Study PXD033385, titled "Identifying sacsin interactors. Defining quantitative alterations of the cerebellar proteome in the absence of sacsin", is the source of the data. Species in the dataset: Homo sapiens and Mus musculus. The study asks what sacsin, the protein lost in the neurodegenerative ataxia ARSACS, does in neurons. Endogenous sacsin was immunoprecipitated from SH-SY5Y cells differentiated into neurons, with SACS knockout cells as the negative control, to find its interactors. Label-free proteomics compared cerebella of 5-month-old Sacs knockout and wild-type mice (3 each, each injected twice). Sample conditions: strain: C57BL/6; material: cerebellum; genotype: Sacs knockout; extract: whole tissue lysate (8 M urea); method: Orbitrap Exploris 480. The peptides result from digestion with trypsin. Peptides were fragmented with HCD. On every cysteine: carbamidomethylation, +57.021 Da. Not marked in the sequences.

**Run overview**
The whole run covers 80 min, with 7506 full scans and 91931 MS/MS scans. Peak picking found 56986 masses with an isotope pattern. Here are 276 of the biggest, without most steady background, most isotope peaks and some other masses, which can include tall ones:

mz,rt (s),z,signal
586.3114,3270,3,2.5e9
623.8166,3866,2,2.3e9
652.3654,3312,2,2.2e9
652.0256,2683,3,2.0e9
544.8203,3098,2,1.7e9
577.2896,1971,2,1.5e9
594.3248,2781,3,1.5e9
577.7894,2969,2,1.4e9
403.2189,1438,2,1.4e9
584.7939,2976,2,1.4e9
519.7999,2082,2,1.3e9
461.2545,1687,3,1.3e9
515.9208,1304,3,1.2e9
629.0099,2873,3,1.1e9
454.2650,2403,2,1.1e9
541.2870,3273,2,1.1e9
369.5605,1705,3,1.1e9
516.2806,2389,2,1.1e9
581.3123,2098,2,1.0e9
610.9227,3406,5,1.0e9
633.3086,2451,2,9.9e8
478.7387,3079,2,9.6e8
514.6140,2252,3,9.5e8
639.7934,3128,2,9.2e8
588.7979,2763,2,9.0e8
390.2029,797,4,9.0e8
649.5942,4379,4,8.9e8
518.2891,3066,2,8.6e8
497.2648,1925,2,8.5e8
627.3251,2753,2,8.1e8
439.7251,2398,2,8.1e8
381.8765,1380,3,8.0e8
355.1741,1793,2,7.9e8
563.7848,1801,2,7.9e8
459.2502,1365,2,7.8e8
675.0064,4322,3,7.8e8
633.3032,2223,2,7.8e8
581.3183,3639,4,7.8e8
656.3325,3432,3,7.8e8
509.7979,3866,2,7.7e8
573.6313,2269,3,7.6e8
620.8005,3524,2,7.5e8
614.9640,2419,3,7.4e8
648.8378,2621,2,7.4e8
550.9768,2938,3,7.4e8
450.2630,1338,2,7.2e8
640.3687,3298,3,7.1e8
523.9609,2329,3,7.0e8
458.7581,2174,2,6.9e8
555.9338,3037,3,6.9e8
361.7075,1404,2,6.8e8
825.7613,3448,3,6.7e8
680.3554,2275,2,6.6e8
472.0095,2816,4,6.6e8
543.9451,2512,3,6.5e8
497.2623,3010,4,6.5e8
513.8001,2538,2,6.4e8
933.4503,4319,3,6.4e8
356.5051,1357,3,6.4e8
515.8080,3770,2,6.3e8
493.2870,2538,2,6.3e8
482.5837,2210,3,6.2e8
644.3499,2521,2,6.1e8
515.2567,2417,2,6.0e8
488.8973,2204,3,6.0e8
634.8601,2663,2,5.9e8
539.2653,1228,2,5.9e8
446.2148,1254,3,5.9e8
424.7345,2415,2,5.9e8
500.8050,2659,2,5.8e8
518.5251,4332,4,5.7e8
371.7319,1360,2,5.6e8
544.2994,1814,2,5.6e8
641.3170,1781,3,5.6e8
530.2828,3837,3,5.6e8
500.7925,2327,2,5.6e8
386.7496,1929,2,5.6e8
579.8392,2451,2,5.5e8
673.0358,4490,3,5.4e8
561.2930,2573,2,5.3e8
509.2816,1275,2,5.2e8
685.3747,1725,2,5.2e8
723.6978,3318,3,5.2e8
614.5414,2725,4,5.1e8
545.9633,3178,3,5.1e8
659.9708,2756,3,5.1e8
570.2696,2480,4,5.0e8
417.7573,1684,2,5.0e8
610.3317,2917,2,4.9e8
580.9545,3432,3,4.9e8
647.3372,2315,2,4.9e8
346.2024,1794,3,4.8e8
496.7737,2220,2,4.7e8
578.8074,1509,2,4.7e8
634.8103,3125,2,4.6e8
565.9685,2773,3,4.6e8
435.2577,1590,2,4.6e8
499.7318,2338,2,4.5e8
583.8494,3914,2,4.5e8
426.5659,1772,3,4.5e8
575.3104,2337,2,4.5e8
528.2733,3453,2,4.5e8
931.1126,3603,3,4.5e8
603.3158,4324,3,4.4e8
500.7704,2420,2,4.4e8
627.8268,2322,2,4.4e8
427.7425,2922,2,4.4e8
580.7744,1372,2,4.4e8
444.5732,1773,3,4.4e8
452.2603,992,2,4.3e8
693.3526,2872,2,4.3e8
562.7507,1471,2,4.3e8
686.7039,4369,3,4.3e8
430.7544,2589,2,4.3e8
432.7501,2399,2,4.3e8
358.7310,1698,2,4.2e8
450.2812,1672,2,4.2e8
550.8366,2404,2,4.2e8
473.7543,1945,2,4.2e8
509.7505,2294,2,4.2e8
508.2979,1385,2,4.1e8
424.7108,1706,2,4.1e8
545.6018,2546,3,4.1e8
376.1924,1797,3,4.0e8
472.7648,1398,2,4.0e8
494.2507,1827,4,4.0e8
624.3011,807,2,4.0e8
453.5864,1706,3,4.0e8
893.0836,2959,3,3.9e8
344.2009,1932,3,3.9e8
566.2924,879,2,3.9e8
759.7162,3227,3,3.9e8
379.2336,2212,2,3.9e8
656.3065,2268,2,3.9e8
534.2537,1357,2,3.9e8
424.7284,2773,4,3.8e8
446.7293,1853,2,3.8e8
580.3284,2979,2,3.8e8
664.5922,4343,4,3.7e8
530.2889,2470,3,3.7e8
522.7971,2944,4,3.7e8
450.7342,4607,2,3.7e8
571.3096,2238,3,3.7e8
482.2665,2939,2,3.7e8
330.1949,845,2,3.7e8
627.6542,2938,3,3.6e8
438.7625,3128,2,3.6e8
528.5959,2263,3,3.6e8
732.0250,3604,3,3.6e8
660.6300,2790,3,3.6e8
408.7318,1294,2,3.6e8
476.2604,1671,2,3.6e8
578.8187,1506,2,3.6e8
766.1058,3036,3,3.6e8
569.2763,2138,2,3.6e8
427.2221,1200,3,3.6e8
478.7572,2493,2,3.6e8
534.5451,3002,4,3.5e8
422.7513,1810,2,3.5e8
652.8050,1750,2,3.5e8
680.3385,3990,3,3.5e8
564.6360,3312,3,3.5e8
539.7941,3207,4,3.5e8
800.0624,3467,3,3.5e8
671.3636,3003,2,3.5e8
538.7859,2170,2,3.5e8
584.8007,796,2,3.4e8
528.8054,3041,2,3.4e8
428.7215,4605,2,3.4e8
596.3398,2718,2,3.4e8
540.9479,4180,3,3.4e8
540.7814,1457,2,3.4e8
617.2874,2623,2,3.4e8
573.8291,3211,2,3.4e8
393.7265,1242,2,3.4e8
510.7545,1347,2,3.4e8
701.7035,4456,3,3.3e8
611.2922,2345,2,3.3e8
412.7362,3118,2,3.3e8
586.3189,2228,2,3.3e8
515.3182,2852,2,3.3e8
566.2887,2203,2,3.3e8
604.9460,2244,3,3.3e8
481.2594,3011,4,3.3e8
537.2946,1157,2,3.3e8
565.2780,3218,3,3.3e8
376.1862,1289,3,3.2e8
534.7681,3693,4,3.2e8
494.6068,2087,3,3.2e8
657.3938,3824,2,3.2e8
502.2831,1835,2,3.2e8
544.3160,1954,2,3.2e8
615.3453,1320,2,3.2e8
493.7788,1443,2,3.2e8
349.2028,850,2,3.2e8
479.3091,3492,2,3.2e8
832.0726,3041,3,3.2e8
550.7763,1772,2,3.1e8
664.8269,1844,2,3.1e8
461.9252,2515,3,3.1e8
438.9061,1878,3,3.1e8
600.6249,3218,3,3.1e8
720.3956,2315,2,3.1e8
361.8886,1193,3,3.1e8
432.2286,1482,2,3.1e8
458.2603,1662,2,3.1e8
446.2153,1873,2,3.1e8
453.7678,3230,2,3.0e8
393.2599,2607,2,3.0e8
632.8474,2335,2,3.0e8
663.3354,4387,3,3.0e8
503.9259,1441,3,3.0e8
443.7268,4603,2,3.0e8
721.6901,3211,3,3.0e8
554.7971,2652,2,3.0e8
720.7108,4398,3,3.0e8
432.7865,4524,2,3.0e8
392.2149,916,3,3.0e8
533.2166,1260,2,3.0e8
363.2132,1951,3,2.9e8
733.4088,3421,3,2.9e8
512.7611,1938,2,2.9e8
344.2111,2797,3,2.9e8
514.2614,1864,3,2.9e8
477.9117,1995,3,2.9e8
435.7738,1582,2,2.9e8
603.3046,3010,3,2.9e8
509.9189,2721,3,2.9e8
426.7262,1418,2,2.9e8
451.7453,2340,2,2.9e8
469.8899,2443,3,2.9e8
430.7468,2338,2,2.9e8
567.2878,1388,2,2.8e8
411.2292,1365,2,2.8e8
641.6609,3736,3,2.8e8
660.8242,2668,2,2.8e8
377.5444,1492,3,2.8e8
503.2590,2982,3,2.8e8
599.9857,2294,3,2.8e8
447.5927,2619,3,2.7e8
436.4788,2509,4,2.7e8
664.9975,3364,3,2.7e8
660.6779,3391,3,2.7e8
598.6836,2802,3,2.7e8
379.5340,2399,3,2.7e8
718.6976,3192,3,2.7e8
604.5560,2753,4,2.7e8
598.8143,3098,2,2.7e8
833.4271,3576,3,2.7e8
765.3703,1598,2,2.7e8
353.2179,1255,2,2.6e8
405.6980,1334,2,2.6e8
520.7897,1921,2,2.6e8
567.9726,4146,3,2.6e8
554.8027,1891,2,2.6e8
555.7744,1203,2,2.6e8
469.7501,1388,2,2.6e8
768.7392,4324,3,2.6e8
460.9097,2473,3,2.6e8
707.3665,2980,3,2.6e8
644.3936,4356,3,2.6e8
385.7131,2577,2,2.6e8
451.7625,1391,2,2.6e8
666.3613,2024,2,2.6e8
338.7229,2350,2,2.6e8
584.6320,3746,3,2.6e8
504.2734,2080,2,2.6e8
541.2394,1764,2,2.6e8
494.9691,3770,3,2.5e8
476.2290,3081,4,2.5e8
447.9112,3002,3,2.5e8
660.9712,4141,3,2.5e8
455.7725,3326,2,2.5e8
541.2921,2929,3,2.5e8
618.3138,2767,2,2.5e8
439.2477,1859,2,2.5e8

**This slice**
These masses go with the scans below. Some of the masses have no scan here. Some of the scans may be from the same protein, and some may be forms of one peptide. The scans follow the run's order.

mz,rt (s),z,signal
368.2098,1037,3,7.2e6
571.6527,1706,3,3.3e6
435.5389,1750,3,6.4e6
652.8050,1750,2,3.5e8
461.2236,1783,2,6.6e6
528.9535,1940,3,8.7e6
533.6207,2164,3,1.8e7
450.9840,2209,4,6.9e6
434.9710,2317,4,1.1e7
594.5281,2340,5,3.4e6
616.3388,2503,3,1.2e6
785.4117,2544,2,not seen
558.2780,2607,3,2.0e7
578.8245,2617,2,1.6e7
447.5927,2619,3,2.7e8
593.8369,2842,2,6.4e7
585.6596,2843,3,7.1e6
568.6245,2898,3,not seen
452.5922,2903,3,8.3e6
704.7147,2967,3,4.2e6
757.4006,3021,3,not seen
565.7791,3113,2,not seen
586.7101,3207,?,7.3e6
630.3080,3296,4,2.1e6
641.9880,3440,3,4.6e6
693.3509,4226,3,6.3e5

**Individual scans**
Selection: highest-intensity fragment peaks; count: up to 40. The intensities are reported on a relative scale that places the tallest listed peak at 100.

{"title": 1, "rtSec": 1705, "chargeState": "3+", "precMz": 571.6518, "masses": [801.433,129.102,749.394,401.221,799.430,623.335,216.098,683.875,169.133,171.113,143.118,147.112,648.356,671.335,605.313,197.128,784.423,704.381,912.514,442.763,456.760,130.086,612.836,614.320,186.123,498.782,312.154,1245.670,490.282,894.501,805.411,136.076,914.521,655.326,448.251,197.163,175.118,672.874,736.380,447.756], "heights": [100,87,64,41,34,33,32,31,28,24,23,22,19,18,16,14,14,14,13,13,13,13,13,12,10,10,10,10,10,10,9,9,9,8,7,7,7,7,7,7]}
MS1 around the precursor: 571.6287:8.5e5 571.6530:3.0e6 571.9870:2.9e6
Putative IDs:
1. KIDQEGKIPVDTLEK: firm
Fragment matches: y1 (147.112), y4 (490.282), y5 (605.313), y6 (704.381), y7 (801.433), y7++ (401.221), y8 (914.521), y13++ (736.380), b6 (671.335), b7 (799.430), b8 (912.514), b8++ (456.760), y1-H2O (129.102), y1-NH3 (130.086), b8-H2O (894.501), b8-H2O++ (447.756), b8-NH3++ (448.251), internal PV-CO (169.133), internal GK (186.123), internal PV (197.128), internal PVD (312.154), internal PVDTLE (655.326)

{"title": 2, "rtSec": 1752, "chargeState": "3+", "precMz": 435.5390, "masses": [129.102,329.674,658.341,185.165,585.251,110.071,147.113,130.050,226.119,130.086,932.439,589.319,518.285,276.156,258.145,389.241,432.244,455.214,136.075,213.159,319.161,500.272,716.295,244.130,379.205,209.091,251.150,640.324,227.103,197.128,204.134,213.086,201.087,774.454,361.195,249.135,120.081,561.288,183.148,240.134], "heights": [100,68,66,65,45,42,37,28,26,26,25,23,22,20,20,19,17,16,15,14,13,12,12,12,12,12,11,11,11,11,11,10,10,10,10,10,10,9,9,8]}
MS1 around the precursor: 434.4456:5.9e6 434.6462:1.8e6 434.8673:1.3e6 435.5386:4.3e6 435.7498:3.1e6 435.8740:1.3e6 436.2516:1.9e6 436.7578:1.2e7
Putative IDs:
1. [Acetyl]-SDKPDMAEIEK: firm
Fragment matches: y1 (147.113), y2 (276.156), y3 (389.241), y4 (518.285), y5 (589.319), y8 (932.439), b1 (130.050), b5 (585.251), b6 (716.295), y1-H2O (129.102), y1-NH3 (130.086), y2-H2O (258.145), y4-H2O (500.272), b4-NH3++ (227.103)

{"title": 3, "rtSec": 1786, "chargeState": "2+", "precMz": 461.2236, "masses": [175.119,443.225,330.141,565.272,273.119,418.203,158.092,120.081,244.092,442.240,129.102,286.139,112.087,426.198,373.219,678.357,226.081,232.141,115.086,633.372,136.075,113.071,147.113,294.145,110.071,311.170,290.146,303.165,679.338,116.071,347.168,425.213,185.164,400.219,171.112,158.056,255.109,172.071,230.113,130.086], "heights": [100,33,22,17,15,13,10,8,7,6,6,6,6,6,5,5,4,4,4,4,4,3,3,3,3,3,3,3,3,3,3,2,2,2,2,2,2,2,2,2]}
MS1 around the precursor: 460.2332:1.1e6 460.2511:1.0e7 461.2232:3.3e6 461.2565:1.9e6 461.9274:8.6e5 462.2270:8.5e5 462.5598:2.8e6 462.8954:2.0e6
Putative IDs:
1. ENIFGEGR: firm
Fragment matches: y1 (175.119), y2 (232.141), y4 (418.203), y5 (565.272), y6 (678.357), b2 (244.092), y1-NH3 (158.092), b2-H2O (226.081), imm R-NH3 (112.087), imm F (120.081)

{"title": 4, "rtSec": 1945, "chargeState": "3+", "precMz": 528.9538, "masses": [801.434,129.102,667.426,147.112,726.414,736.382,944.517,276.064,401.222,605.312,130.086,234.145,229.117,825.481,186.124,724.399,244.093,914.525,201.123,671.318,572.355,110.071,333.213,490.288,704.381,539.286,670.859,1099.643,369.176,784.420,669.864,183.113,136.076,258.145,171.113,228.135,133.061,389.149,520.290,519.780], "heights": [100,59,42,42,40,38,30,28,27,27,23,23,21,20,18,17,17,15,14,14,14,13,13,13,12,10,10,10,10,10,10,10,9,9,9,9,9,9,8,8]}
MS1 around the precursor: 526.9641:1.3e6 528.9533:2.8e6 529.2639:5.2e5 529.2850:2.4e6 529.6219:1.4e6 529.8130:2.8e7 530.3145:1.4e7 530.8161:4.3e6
Relative to scan 1, the neutral mass is about 128.09 Da lighter. Recurring here: that scan's y1, y4, y5, y6, y7, y7++, y8 and y13++. Shifted by that mass: scan 1's b8 to 784.420 (b7 here).
Putative IDs:
1. IDQEGKIPVDTLEK: firm
Fragment matches: y1 (147.112), y4 (490.288), y5 (605.312), y6 (704.381), y7 (801.434), y7++ (401.222), y8 (914.525), y10 (1099.643), y13++ (736.382), b2 (229.117), b7 (784.420), y1-H2O (129.102), y1-NH3 (130.086), y2-H2O (258.145), y12-H2O++ (669.864), b10-H2O++ (539.286), a2 (201.123), internal GK (186.124), internal DQ (244.093)

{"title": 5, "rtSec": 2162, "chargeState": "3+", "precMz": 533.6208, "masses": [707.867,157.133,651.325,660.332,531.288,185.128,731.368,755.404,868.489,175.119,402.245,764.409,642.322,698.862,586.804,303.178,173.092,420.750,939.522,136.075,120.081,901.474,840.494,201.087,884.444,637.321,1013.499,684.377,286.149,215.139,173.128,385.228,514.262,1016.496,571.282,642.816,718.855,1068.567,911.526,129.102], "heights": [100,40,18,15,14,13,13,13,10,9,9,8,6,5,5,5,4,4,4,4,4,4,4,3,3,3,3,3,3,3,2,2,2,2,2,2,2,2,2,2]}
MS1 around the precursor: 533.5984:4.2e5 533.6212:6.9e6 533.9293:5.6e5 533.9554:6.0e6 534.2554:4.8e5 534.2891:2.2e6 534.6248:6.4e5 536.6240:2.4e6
Putative IDs:
1. ALLERDGLAEEVQR: firm
Fragment matches: y1 (175.119), y2 (303.178), y3 (402.245), y4 (531.288), y5 (660.332), y6 (731.368), y8 (901.474), y9 (1016.496), y10++ (586.804), y11++ (651.325), y12++ (707.867), y13++ (764.409), b2 (185.128), b7 (755.404), b8 (868.489), b9 (939.522), b10 (1068.567), y2-NH3 (286.149), y4-NH3 (514.262), y5-H2O (642.322), y8-NH3 (884.444), y11-NH3++ (642.816), y12-H2O++ (698.862), a2 (157.133), a8 (840.494), a9 (911.526), internal AE-CO (173.092), internal AE (201.087)

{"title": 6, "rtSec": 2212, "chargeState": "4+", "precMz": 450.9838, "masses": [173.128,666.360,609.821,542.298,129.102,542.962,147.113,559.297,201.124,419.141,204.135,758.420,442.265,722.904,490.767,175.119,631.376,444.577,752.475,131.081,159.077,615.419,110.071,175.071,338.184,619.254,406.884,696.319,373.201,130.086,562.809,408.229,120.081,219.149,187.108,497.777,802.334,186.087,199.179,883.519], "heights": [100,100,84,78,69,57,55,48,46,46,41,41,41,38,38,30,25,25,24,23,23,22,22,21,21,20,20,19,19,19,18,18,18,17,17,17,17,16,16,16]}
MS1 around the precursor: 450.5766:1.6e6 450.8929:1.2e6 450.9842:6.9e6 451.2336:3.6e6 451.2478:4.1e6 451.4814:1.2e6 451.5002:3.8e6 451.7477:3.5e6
Putative IDs:
1. TVSSEDVAEMHNILKK: good
Fragment matches: y1 (147.113), y5 (615.419), y6 (752.475), y7 (883.519), y7++ (442.265), y9++ (542.298), b2 (201.124), b6 (619.254), y1-H2O (129.102), y1-NH3 (130.086), y8-H2O++ (497.777), a2 (173.128), internal SSED (419.141), imm H (110.071)

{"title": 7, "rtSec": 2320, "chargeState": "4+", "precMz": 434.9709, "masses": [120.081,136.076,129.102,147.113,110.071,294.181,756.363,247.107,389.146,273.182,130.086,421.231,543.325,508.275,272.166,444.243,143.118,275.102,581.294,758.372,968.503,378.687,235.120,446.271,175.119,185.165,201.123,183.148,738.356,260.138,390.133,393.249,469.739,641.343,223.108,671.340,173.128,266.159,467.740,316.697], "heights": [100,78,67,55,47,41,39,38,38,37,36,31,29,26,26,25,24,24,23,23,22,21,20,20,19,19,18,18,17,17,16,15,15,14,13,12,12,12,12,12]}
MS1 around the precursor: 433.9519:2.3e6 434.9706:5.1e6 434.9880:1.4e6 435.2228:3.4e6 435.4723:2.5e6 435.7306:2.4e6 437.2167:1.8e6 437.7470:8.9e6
Putative IDs:
1. QYDPHKPISYDVFK: firm
Fragment matches: y1 (147.113), y2 (294.181), y3 (393.249), y4 (508.275), y5 (671.340), y6 (758.372), y8 (968.503), y11+++ (444.243), y1-H2O (129.102), y1-NH3 (130.086), b2-NH3 (275.102), b3-H2O (389.146), b3-NH3 (390.133), internal IS-CO (173.128), internal IS (201.123), internal PH (235.120), internal HK (266.159), imm H (110.071), imm F (120.081), imm Y (136.076)

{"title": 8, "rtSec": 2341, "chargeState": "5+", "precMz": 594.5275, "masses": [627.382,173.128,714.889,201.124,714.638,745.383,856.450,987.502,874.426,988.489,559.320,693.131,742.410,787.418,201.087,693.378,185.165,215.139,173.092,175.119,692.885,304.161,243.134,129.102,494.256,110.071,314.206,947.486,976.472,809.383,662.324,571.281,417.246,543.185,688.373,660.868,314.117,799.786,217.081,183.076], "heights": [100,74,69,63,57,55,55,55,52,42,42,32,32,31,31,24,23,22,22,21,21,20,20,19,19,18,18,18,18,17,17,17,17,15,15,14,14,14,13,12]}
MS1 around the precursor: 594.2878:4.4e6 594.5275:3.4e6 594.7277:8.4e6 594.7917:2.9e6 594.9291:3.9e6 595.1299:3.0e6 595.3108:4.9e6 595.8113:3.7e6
Putative IDs:
1. LSEELSGGRLKPKPIDVQVITHHMQR: tentative
Fragment matches: y1 (175.119), y4 (571.281), y6 (809.383), y13++ (787.418), y21+++ (799.786), b2 (201.124), a2 (173.128), internal VIT (314.206), imm H (110.071)
Probably co-isolated: EAMNDPLLER/2 at m/z 594.29, with b2 (201.087), y2 (304.161), y3 (417.246), y5 (627.382), y6 (742.410), y7 (856.450)

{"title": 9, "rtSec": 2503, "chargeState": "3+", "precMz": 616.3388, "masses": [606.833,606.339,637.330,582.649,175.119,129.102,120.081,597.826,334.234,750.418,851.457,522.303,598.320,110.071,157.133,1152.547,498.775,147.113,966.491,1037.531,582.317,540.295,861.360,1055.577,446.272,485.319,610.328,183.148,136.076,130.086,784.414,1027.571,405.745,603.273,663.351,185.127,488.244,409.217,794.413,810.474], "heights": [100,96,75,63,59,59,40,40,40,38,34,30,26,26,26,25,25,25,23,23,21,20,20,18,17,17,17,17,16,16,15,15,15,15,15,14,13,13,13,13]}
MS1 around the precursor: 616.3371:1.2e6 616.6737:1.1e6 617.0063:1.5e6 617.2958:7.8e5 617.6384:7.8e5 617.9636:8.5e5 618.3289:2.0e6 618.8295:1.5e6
Putative IDs:
1. SRLKPIDADTIDIYAR: firm
Fragment matches: y1 (175.119), y3 (409.217), y4 (522.303), y5 (637.330), y6 (750.418), y7 (851.457), y8 (966.491), y9 (1037.531), y10 (1152.547), b4 (485.319), b7 (810.474), b7++ (405.745), b9++ (498.775), b12++ (663.351), b10-H2O++ (540.295), parent-H2O+++ (610.328), imm Y (136.076)

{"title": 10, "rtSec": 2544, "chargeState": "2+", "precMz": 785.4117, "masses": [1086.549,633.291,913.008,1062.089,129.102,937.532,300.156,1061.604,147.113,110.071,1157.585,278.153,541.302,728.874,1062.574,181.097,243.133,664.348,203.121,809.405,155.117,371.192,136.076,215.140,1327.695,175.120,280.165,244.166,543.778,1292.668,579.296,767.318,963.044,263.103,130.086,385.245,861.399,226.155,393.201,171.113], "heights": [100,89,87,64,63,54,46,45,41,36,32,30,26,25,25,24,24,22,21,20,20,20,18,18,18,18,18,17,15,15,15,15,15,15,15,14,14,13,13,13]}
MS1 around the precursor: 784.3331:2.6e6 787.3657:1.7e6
Putative IDs:
1. IEGLAPKLDPEEMK: firm
Fragment matches: y1 (147.113), y2 (278.153), y5 (633.291), y7 (861.399), y9 (1086.549), y9++ (543.778), y10 (1157.585), y10++ (579.296), y12 (1327.695), y12++ (664.348), y13++ (728.874), b2 (243.133), b3 (300.156), b9 (937.532), b12 (1292.668), y1-H2O (129.102), y1-NH3 (130.086), a2 (215.140), internal GL (171.113), internal PK (226.155), internal EGLA (371.192)

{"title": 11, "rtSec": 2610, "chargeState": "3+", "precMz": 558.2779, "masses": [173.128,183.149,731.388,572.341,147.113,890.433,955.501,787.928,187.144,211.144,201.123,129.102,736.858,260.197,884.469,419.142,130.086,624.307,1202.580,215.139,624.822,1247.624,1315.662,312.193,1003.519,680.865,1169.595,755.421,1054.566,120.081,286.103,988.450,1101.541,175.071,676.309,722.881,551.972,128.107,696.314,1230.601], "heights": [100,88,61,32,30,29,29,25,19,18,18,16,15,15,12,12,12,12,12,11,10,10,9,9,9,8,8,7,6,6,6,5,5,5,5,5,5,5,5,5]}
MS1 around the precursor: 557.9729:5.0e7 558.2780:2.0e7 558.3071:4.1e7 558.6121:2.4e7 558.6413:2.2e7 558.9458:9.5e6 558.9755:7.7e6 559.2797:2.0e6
Against scan 6, the neutral mass is about 128.09 Da lighter. Recurring here: scan 6's b2 and y1. Shifted by that mass: that scan's y7 to 755.421 (y6 here).
Putative IDs:
1. TVSSEDVAEMHNILK: firm
Fragment matches: y1 (147.113), y2 (260.197), y3++ (187.144), y6 (755.421), y7 (884.469), y8 (955.501), y9 (1054.566), y10 (1169.595), y13++ (736.858), b2 (201.123), y1-H2O (129.102), y1-NH3 (130.086), a2 (173.128), internal SSED (419.142)

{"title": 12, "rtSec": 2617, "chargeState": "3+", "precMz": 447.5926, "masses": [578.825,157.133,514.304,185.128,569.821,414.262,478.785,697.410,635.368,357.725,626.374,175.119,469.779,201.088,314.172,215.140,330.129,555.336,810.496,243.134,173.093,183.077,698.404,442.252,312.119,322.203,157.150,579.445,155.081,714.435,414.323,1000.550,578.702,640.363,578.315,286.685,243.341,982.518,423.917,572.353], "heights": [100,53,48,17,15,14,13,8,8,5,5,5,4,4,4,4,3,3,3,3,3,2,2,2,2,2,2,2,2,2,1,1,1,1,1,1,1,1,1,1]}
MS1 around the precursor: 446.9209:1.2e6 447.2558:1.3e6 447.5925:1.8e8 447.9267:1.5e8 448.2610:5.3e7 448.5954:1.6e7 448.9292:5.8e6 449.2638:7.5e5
Putative IDs:
1. ALEAELAALRQR: firm
Fragment matches: y1 (175.119), y4++ (286.685), y5++ (322.203), y6 (714.435), y6++ (357.725), y7++ (414.262), y8++ (478.785), y9++ (514.304), y10++ (578.825), y11++ (635.368), y11+++ (423.917), b2 (185.128), b3 (314.172), y3-NH3 (442.252), y4-NH3 (555.336), y5-NH3 (626.374), y6-NH3 (697.410), y7-NH3 (810.496), y8-H2O++ (469.779), y10-H2O++ (569.821), a2 (157.133), internal EA-CO (173.093), internal EA-H2O (183.077), internal EA (201.088), internal LE-CO (215.140), internal LE (243.134), internal EAE-H2O (312.119), internal EAE (330.129)

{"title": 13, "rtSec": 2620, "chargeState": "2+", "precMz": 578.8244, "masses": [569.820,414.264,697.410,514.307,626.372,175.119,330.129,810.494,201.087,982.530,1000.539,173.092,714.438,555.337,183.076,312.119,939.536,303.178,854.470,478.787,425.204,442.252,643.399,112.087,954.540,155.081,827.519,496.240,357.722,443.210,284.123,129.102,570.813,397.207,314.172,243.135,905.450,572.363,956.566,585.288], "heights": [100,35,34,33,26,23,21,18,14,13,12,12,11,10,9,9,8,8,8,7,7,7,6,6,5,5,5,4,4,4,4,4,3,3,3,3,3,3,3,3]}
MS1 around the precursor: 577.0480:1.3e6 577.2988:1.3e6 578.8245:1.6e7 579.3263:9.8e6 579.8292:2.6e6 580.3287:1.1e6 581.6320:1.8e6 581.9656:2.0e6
Compared with scan 12, this peptide measures about 184.12 Da lighter. Shared peaks include scan 12's y1, y6, y6++, y7++, y8++ and y9++.
Putative IDs:
1. EAELAALRQR: firm
Fragment matches: y1 (175.119), y2 (303.178), y4 (572.363), y5 (643.399), y6 (714.438), y6++ (357.722), y7 (827.519), y7++ (414.264), y8 (956.566), y8++ (478.787), y9++ (514.307), b2 (201.087), b3 (330.129), b4 (443.210), b6 (585.288), b8 (854.470), b9 (982.530), y3-NH3 (442.252), y4-NH3 (555.337), y5-NH3 (626.372), y6-NH3 (697.410), y7-NH3 (810.494), y8-NH3 (939.536), b2-H2O (183.076), b3-H2O (312.119), b4-H2O (425.204), b5-H2O (496.240), a2 (173.092), a9 (954.540), parent-H2O++ (569.820), internal EL (243.135), internal AEL (314.172), imm R-NH3 (112.087)

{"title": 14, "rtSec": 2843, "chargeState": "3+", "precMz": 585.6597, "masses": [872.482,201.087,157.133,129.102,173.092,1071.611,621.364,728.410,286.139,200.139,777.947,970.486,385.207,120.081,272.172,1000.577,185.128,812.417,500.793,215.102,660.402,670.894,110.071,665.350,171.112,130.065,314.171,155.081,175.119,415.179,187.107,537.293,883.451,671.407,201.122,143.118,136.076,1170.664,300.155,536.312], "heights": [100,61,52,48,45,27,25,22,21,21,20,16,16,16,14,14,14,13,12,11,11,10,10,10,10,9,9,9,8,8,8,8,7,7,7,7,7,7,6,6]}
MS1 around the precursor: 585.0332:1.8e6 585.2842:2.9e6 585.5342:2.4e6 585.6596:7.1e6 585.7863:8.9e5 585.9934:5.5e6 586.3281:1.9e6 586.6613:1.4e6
Putative IDs:
1. AEVDVAVAKPDLTSALR: firm
Fragment matches: y1 (175.119), y6 (660.402), y8 (872.482), y9 (1000.577), y9++ (500.793), y10 (1071.611), y10++ (536.312), y12++ (621.364), y13++ (670.894), y14++ (728.410), y15++ (777.947), b2 (201.087), b3 (300.155), b4 (415.179), a2 (173.092), internal VA-CO (143.118), internal AL-CO (157.133), internal VA (171.112), internal AL (185.128), internal VD-CO (187.107), internal AK (200.139), internal VD (215.102), internal DVA (286.139), internal VDV (314.171), internal VDVA (385.207)

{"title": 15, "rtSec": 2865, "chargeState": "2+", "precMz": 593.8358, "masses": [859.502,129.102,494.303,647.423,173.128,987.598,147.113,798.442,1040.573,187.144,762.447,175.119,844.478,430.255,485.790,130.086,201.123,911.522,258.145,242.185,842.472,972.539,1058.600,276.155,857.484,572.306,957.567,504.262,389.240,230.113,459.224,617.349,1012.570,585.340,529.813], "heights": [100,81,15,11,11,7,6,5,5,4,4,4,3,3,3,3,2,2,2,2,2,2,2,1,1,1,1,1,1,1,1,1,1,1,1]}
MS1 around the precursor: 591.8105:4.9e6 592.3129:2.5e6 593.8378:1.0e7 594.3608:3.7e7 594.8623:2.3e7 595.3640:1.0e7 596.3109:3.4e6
Putative IDs:
1. GATLARLDLEK: good
Fragment matches: y1 (147.113), y2 (276.155), y3 (389.240), y4 (504.262), y5 (617.349), y7 (844.478), y8 (957.567), y9 (1058.600), y9++ (529.813), b3 (230.113), b8 (798.442), b9 (911.522), b10 (1040.573), y1-H2O (129.102), y1-NH3 (130.086), y2-H2O (258.145), a10 (1012.570)

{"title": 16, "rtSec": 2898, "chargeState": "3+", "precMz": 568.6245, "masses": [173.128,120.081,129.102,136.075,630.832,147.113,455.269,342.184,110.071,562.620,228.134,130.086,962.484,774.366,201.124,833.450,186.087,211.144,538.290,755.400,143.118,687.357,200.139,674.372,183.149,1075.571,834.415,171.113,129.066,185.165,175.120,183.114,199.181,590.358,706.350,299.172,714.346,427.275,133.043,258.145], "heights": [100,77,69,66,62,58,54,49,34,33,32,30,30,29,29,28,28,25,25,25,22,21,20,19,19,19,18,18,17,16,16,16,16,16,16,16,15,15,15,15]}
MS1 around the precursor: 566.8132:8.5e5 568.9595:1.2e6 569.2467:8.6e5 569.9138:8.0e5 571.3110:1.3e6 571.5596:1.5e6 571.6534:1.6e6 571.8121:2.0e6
Putative IDs:
1. QDSIGQLESDLRNTK: good
Fragment matches: y1 (147.113), y7 (833.450), y8 (962.484), y9 (1075.571), y9++ (538.290), y11++ (630.832), y1-H2O (129.102), y1-NH3 (130.086), parent-H2O+++ (562.620), internal SIG (258.145), internal IGQ (299.172)

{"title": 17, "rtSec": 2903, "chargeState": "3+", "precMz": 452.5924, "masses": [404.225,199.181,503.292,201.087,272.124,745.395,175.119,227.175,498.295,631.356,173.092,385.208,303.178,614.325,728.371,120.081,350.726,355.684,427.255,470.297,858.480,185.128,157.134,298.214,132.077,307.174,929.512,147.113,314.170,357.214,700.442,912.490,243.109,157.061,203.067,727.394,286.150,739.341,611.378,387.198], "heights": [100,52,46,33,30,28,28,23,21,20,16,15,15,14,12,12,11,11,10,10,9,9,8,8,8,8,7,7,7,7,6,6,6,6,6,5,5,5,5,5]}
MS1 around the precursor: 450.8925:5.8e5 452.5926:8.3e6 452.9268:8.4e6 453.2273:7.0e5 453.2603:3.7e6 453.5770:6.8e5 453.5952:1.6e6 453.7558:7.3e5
Putative IDs:
1. LLAEALNQVTQR: firm
Fragment matches: y1 (175.119), y2 (303.178), y3 (404.225), y4 (503.292), y5 (631.356), y6 (745.395), y7 (858.480), y8 (929.512), b2 (227.175), b3 (298.214), b4 (427.255), b5 (498.295), b6 (611.378), y2-NH3 (286.150), y3-NH3 (387.198), y5-NH3 (614.325), y5-H2O++ (307.174), y6-H2O (727.394), y6-NH3 (728.371), y8-NH3 (912.490), a2 (199.181), a5 (470.297), internal LA-CO (157.134), internal AE-CO (173.092), internal LA (185.128), internal AE (201.087), internal NQ (243.109), internal AEA (272.124), internal LAE (314.170), internal LAEA (385.208)

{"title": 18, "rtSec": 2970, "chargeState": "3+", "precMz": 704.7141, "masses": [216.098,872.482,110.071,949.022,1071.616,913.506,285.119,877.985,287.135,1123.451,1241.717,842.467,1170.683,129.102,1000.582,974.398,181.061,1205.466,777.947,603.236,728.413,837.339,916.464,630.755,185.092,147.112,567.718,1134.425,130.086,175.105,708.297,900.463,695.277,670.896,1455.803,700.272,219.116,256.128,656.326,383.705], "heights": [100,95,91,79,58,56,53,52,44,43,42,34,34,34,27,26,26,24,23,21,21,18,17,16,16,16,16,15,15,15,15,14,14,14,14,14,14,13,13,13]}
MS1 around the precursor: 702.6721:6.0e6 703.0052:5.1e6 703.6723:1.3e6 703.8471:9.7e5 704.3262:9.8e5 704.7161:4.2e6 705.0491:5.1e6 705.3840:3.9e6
Compared with scan 14, the neutral mass is about 357.16 Da heavier. The peaks in common include scan 14's y8, y9, y10, y13++, y14++ and y15++.
Putative IDs:
1. SQAAAEVDVAVAKPDLTSALR: firm
Fragment matches: y8 (872.482), y9 (1000.582), y10 (1071.616), y11 (1170.683), y12 (1241.717), y13++ (670.896), y14 (1455.803), y14++ (728.413), y15++ (777.947), y16++ (842.467), y17++ (877.985), y18++ (913.506), y19++ (949.022), b2 (216.098), b3 (287.135)

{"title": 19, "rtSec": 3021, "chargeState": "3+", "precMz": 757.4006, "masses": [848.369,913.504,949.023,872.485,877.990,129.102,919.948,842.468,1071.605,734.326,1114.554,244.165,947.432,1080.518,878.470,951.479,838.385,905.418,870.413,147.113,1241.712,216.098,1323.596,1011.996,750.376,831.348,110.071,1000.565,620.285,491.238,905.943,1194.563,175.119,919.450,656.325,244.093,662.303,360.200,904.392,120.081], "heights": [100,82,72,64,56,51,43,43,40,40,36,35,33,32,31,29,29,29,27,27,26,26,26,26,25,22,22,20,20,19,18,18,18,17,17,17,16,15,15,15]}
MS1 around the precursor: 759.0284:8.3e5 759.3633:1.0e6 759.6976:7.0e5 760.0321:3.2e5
Compared with scan 18, the neutral mass is about 158.06 Da heavier. Recurring here: scan 18's y8, y9, y10, y12, y16++, y17++, y18++ and y19++.
Putative IDs:
1. ASSQAAAEVDVAVAKPDLTSALR: good
Fragment matches: y1 (175.119), y8 (872.485), y9 (1000.565), y10 (1071.605), y12 (1241.712), y16++ (842.468), y17++ (877.990), y18++ (913.504), y19++ (949.023)

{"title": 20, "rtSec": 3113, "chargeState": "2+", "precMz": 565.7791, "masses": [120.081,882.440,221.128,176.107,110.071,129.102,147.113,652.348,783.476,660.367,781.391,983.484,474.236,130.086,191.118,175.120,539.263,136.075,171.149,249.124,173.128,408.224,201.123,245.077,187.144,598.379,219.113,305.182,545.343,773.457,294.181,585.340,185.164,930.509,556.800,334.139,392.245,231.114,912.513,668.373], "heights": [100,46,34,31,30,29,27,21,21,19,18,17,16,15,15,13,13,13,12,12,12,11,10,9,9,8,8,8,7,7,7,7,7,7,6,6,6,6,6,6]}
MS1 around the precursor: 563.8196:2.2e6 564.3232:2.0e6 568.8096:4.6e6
Putative IDs:
1. FTTELMNFK: firm
Fragment matches: y1 (147.113), y2 (294.181), y3 (408.224), y4 (539.263), y5 (652.348), y6 (781.391), y7 (882.440), y8 (983.484), b2 (249.124), y1-H2O (129.102), y1-NH3 (130.086), b2-H2O (231.114), a2 (221.128), imm F (120.081)

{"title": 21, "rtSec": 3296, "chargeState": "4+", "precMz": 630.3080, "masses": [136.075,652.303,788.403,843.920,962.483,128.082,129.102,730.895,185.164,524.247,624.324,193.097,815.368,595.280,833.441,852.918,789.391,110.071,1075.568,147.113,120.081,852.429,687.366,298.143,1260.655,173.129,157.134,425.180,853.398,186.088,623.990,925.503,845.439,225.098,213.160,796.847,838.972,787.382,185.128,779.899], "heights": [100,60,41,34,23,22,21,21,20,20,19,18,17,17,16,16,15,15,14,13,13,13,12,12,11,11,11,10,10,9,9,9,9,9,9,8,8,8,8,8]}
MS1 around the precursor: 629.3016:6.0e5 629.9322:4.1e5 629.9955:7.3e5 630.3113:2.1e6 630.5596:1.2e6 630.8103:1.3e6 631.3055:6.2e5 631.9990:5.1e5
Compared with scan 16, this peptide measures about 814.35 Da heavier. Shared peaks include that scan's y1, y7, y8 and y9.
Putative IDs:
1. HSAEVAGYQDSIGQLESDLRNTK: firm
Fragment matches: y1 (147.113), y7 (833.441), y8 (962.483), y9 (1075.568), y11 (1260.655), y12++ (687.366), y13++ (730.895), y14++ (788.403), y15++ (852.429), b2 (225.098), b4 (425.180), b5 (524.247), b6 (595.280), b6++ (298.143), b7 (652.303), b8 (815.368), y1-H2O (129.102), y14-NH3++ (779.899), y15-NH3++ (843.920), internal GQ (186.088), imm H (110.071), imm Y (136.075)

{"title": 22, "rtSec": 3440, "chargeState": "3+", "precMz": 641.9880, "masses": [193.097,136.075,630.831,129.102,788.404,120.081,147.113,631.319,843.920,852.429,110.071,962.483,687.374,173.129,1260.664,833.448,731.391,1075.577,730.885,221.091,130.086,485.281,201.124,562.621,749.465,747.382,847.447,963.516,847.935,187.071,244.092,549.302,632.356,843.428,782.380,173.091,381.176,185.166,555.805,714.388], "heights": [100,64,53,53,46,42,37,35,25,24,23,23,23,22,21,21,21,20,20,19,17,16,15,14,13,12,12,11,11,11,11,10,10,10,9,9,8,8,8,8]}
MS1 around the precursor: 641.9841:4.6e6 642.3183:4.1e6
Compared with scan 16, this peptide measures about 220.09 Da heavier. The peaks in common include that scan's y1, y7, y8, y9 and y11++.
Putative IDs:
1. GYQDSIGQLESDLRNTK: good
Fragment matches: y1 (147.113), y7 (833.448), y8 (962.483), y9 (1075.577), y11 (1260.664), y11++ (630.831), y12++ (687.374), y13++ (730.885), y14++ (788.404), y15++ (852.429), b2 (221.091), y1-H2O (129.102), y1-NH3 (130.086), y3-NH3++ (173.091), y15-H2O++ (843.428), y15-NH3++ (843.920), a2 (193.097), internal SI-CO (173.129), internal SI (201.124), internal QD (244.092), internal LRNT (485.281), imm Y (136.075), y13++ isotope (731.391)

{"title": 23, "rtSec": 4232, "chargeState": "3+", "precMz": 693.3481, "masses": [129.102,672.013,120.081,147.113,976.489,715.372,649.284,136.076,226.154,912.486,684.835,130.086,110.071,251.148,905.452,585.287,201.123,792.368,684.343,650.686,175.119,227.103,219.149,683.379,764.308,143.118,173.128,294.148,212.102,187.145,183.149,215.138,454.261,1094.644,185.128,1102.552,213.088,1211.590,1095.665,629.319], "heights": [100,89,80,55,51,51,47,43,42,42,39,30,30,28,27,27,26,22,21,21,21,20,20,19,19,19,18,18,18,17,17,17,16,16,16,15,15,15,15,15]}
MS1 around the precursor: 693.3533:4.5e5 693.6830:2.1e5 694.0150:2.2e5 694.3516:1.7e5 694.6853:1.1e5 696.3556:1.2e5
Putative IDs:
1. [Acetyl]-M[Oxidation]FRIEGLAPKLDPEEM[Oxidation]K: firm
Fragment matches: y1 (147.113), y2 (294.148), y3++ (212.102), y5 (649.284), y6 (764.308), y9 (1102.552), b6 (792.368), b7 (905.452), b8 (976.489), b12++ (715.372), y1-H2O (129.102), y1-NH3 (130.086), y5-CH4SO (585.287), b8-CH4SO (912.486), parent-CH4SO+++ (672.013), internal PKLD (454.261), imm F (120.081)

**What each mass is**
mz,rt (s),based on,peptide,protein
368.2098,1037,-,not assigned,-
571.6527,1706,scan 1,KIDQEGKIPVDTLEK,Acad9
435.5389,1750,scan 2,[Acetyl]-SDKPDMAEIEK,Tmsb4x
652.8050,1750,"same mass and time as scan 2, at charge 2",[Acetyl]-SDKPDMAEIEK,Tmsb4x
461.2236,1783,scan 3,ENIFGEGR,Prkcd
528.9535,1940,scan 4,IDQEGKIPVDTLEK,Acad9
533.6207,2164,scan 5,ALLERDGLAEEVQR,Ina
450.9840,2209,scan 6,TVSSEDVAEMHNILKK,Pip4k2b
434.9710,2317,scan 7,QYDPHKPISYDVFK,Dgkg
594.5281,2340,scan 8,LSEELSGGRLKPKPIDVQVITHHMQR (uncertain),"Actr3, if the peptide is right"
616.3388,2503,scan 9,SRLKPIDADTIDIYAR,Gabrd
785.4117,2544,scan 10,IEGLAPKLDPEEMK,Tomm5
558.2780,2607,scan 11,TVSSEDVAEMHNILK,Pip4k2b
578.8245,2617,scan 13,EAELAALRQR,Ina
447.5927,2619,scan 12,ALEAELAALRQR,Ina
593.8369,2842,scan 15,GATLARLDLEK,Ina
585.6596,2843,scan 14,AEVDVAVAKPDLTSALR,Ina
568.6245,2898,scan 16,QDSIGQLESDLRNTK,Ina
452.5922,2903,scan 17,LLAEALNQVTQR,Prkcd
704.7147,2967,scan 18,SQAAAEVDVAVAKPDLTSALR,Ina
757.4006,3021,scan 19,ASSQAAAEVDVAVAKPDLTSALR,Ina
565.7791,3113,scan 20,FTTELMNFK,Gabrd
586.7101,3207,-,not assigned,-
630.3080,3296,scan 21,HSAEVAGYQDSIGQLESDLRNTK,Ina
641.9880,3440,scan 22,GYQDSIGQLESDLRNTK,Ina
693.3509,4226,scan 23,[Acetyl]-M[Oxidation]FRIEGLAPKLDPEEM[Oxidation]K,Tomm5

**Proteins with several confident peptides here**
- Scans 1 and 4: 2 peptides of Complex I assembly factor ACAD9, mitochondrial (Acad9, Q8JZN5). These scans cover residues 90-104 of its 625 residues.
- Scans 3 and 17: 2 peptides of Protein kinase C delta type (Prkcd, P28867). These scans cover residues 286-297 and 495-502 of its 674 residues.
- Scans 5, 12, 13, 14, 15, 16, 18, 19, 21 and 22: 10 peptides of Alpha-internexin (Ina, P46660). These scans cover residues 121-132, 164-177, 205-215, 244-266 and 347-369 of its 501 residues.
- Scans 6 and 11: 2 peptides of Phosphatidylinositol 5-phosphate 4-kinase type-2 beta (Pip4k2b, Q80XI4). These scans cover residues 151-166 of its 416 residues.
- Scans 9 and 20: 2 peptides of Gamma-aminobutyric acid receptor subunit delta (Gabrd, P22933). These scans cover residues 221-229 and 414-429 of its 449 residues.
- Scans 10 and 23: 2 peptides of Mitochondrial import receptor subunit TOM5 homolog (Tomm5, B1AXP6). These scans cover residues 1-17 of its 51 residues.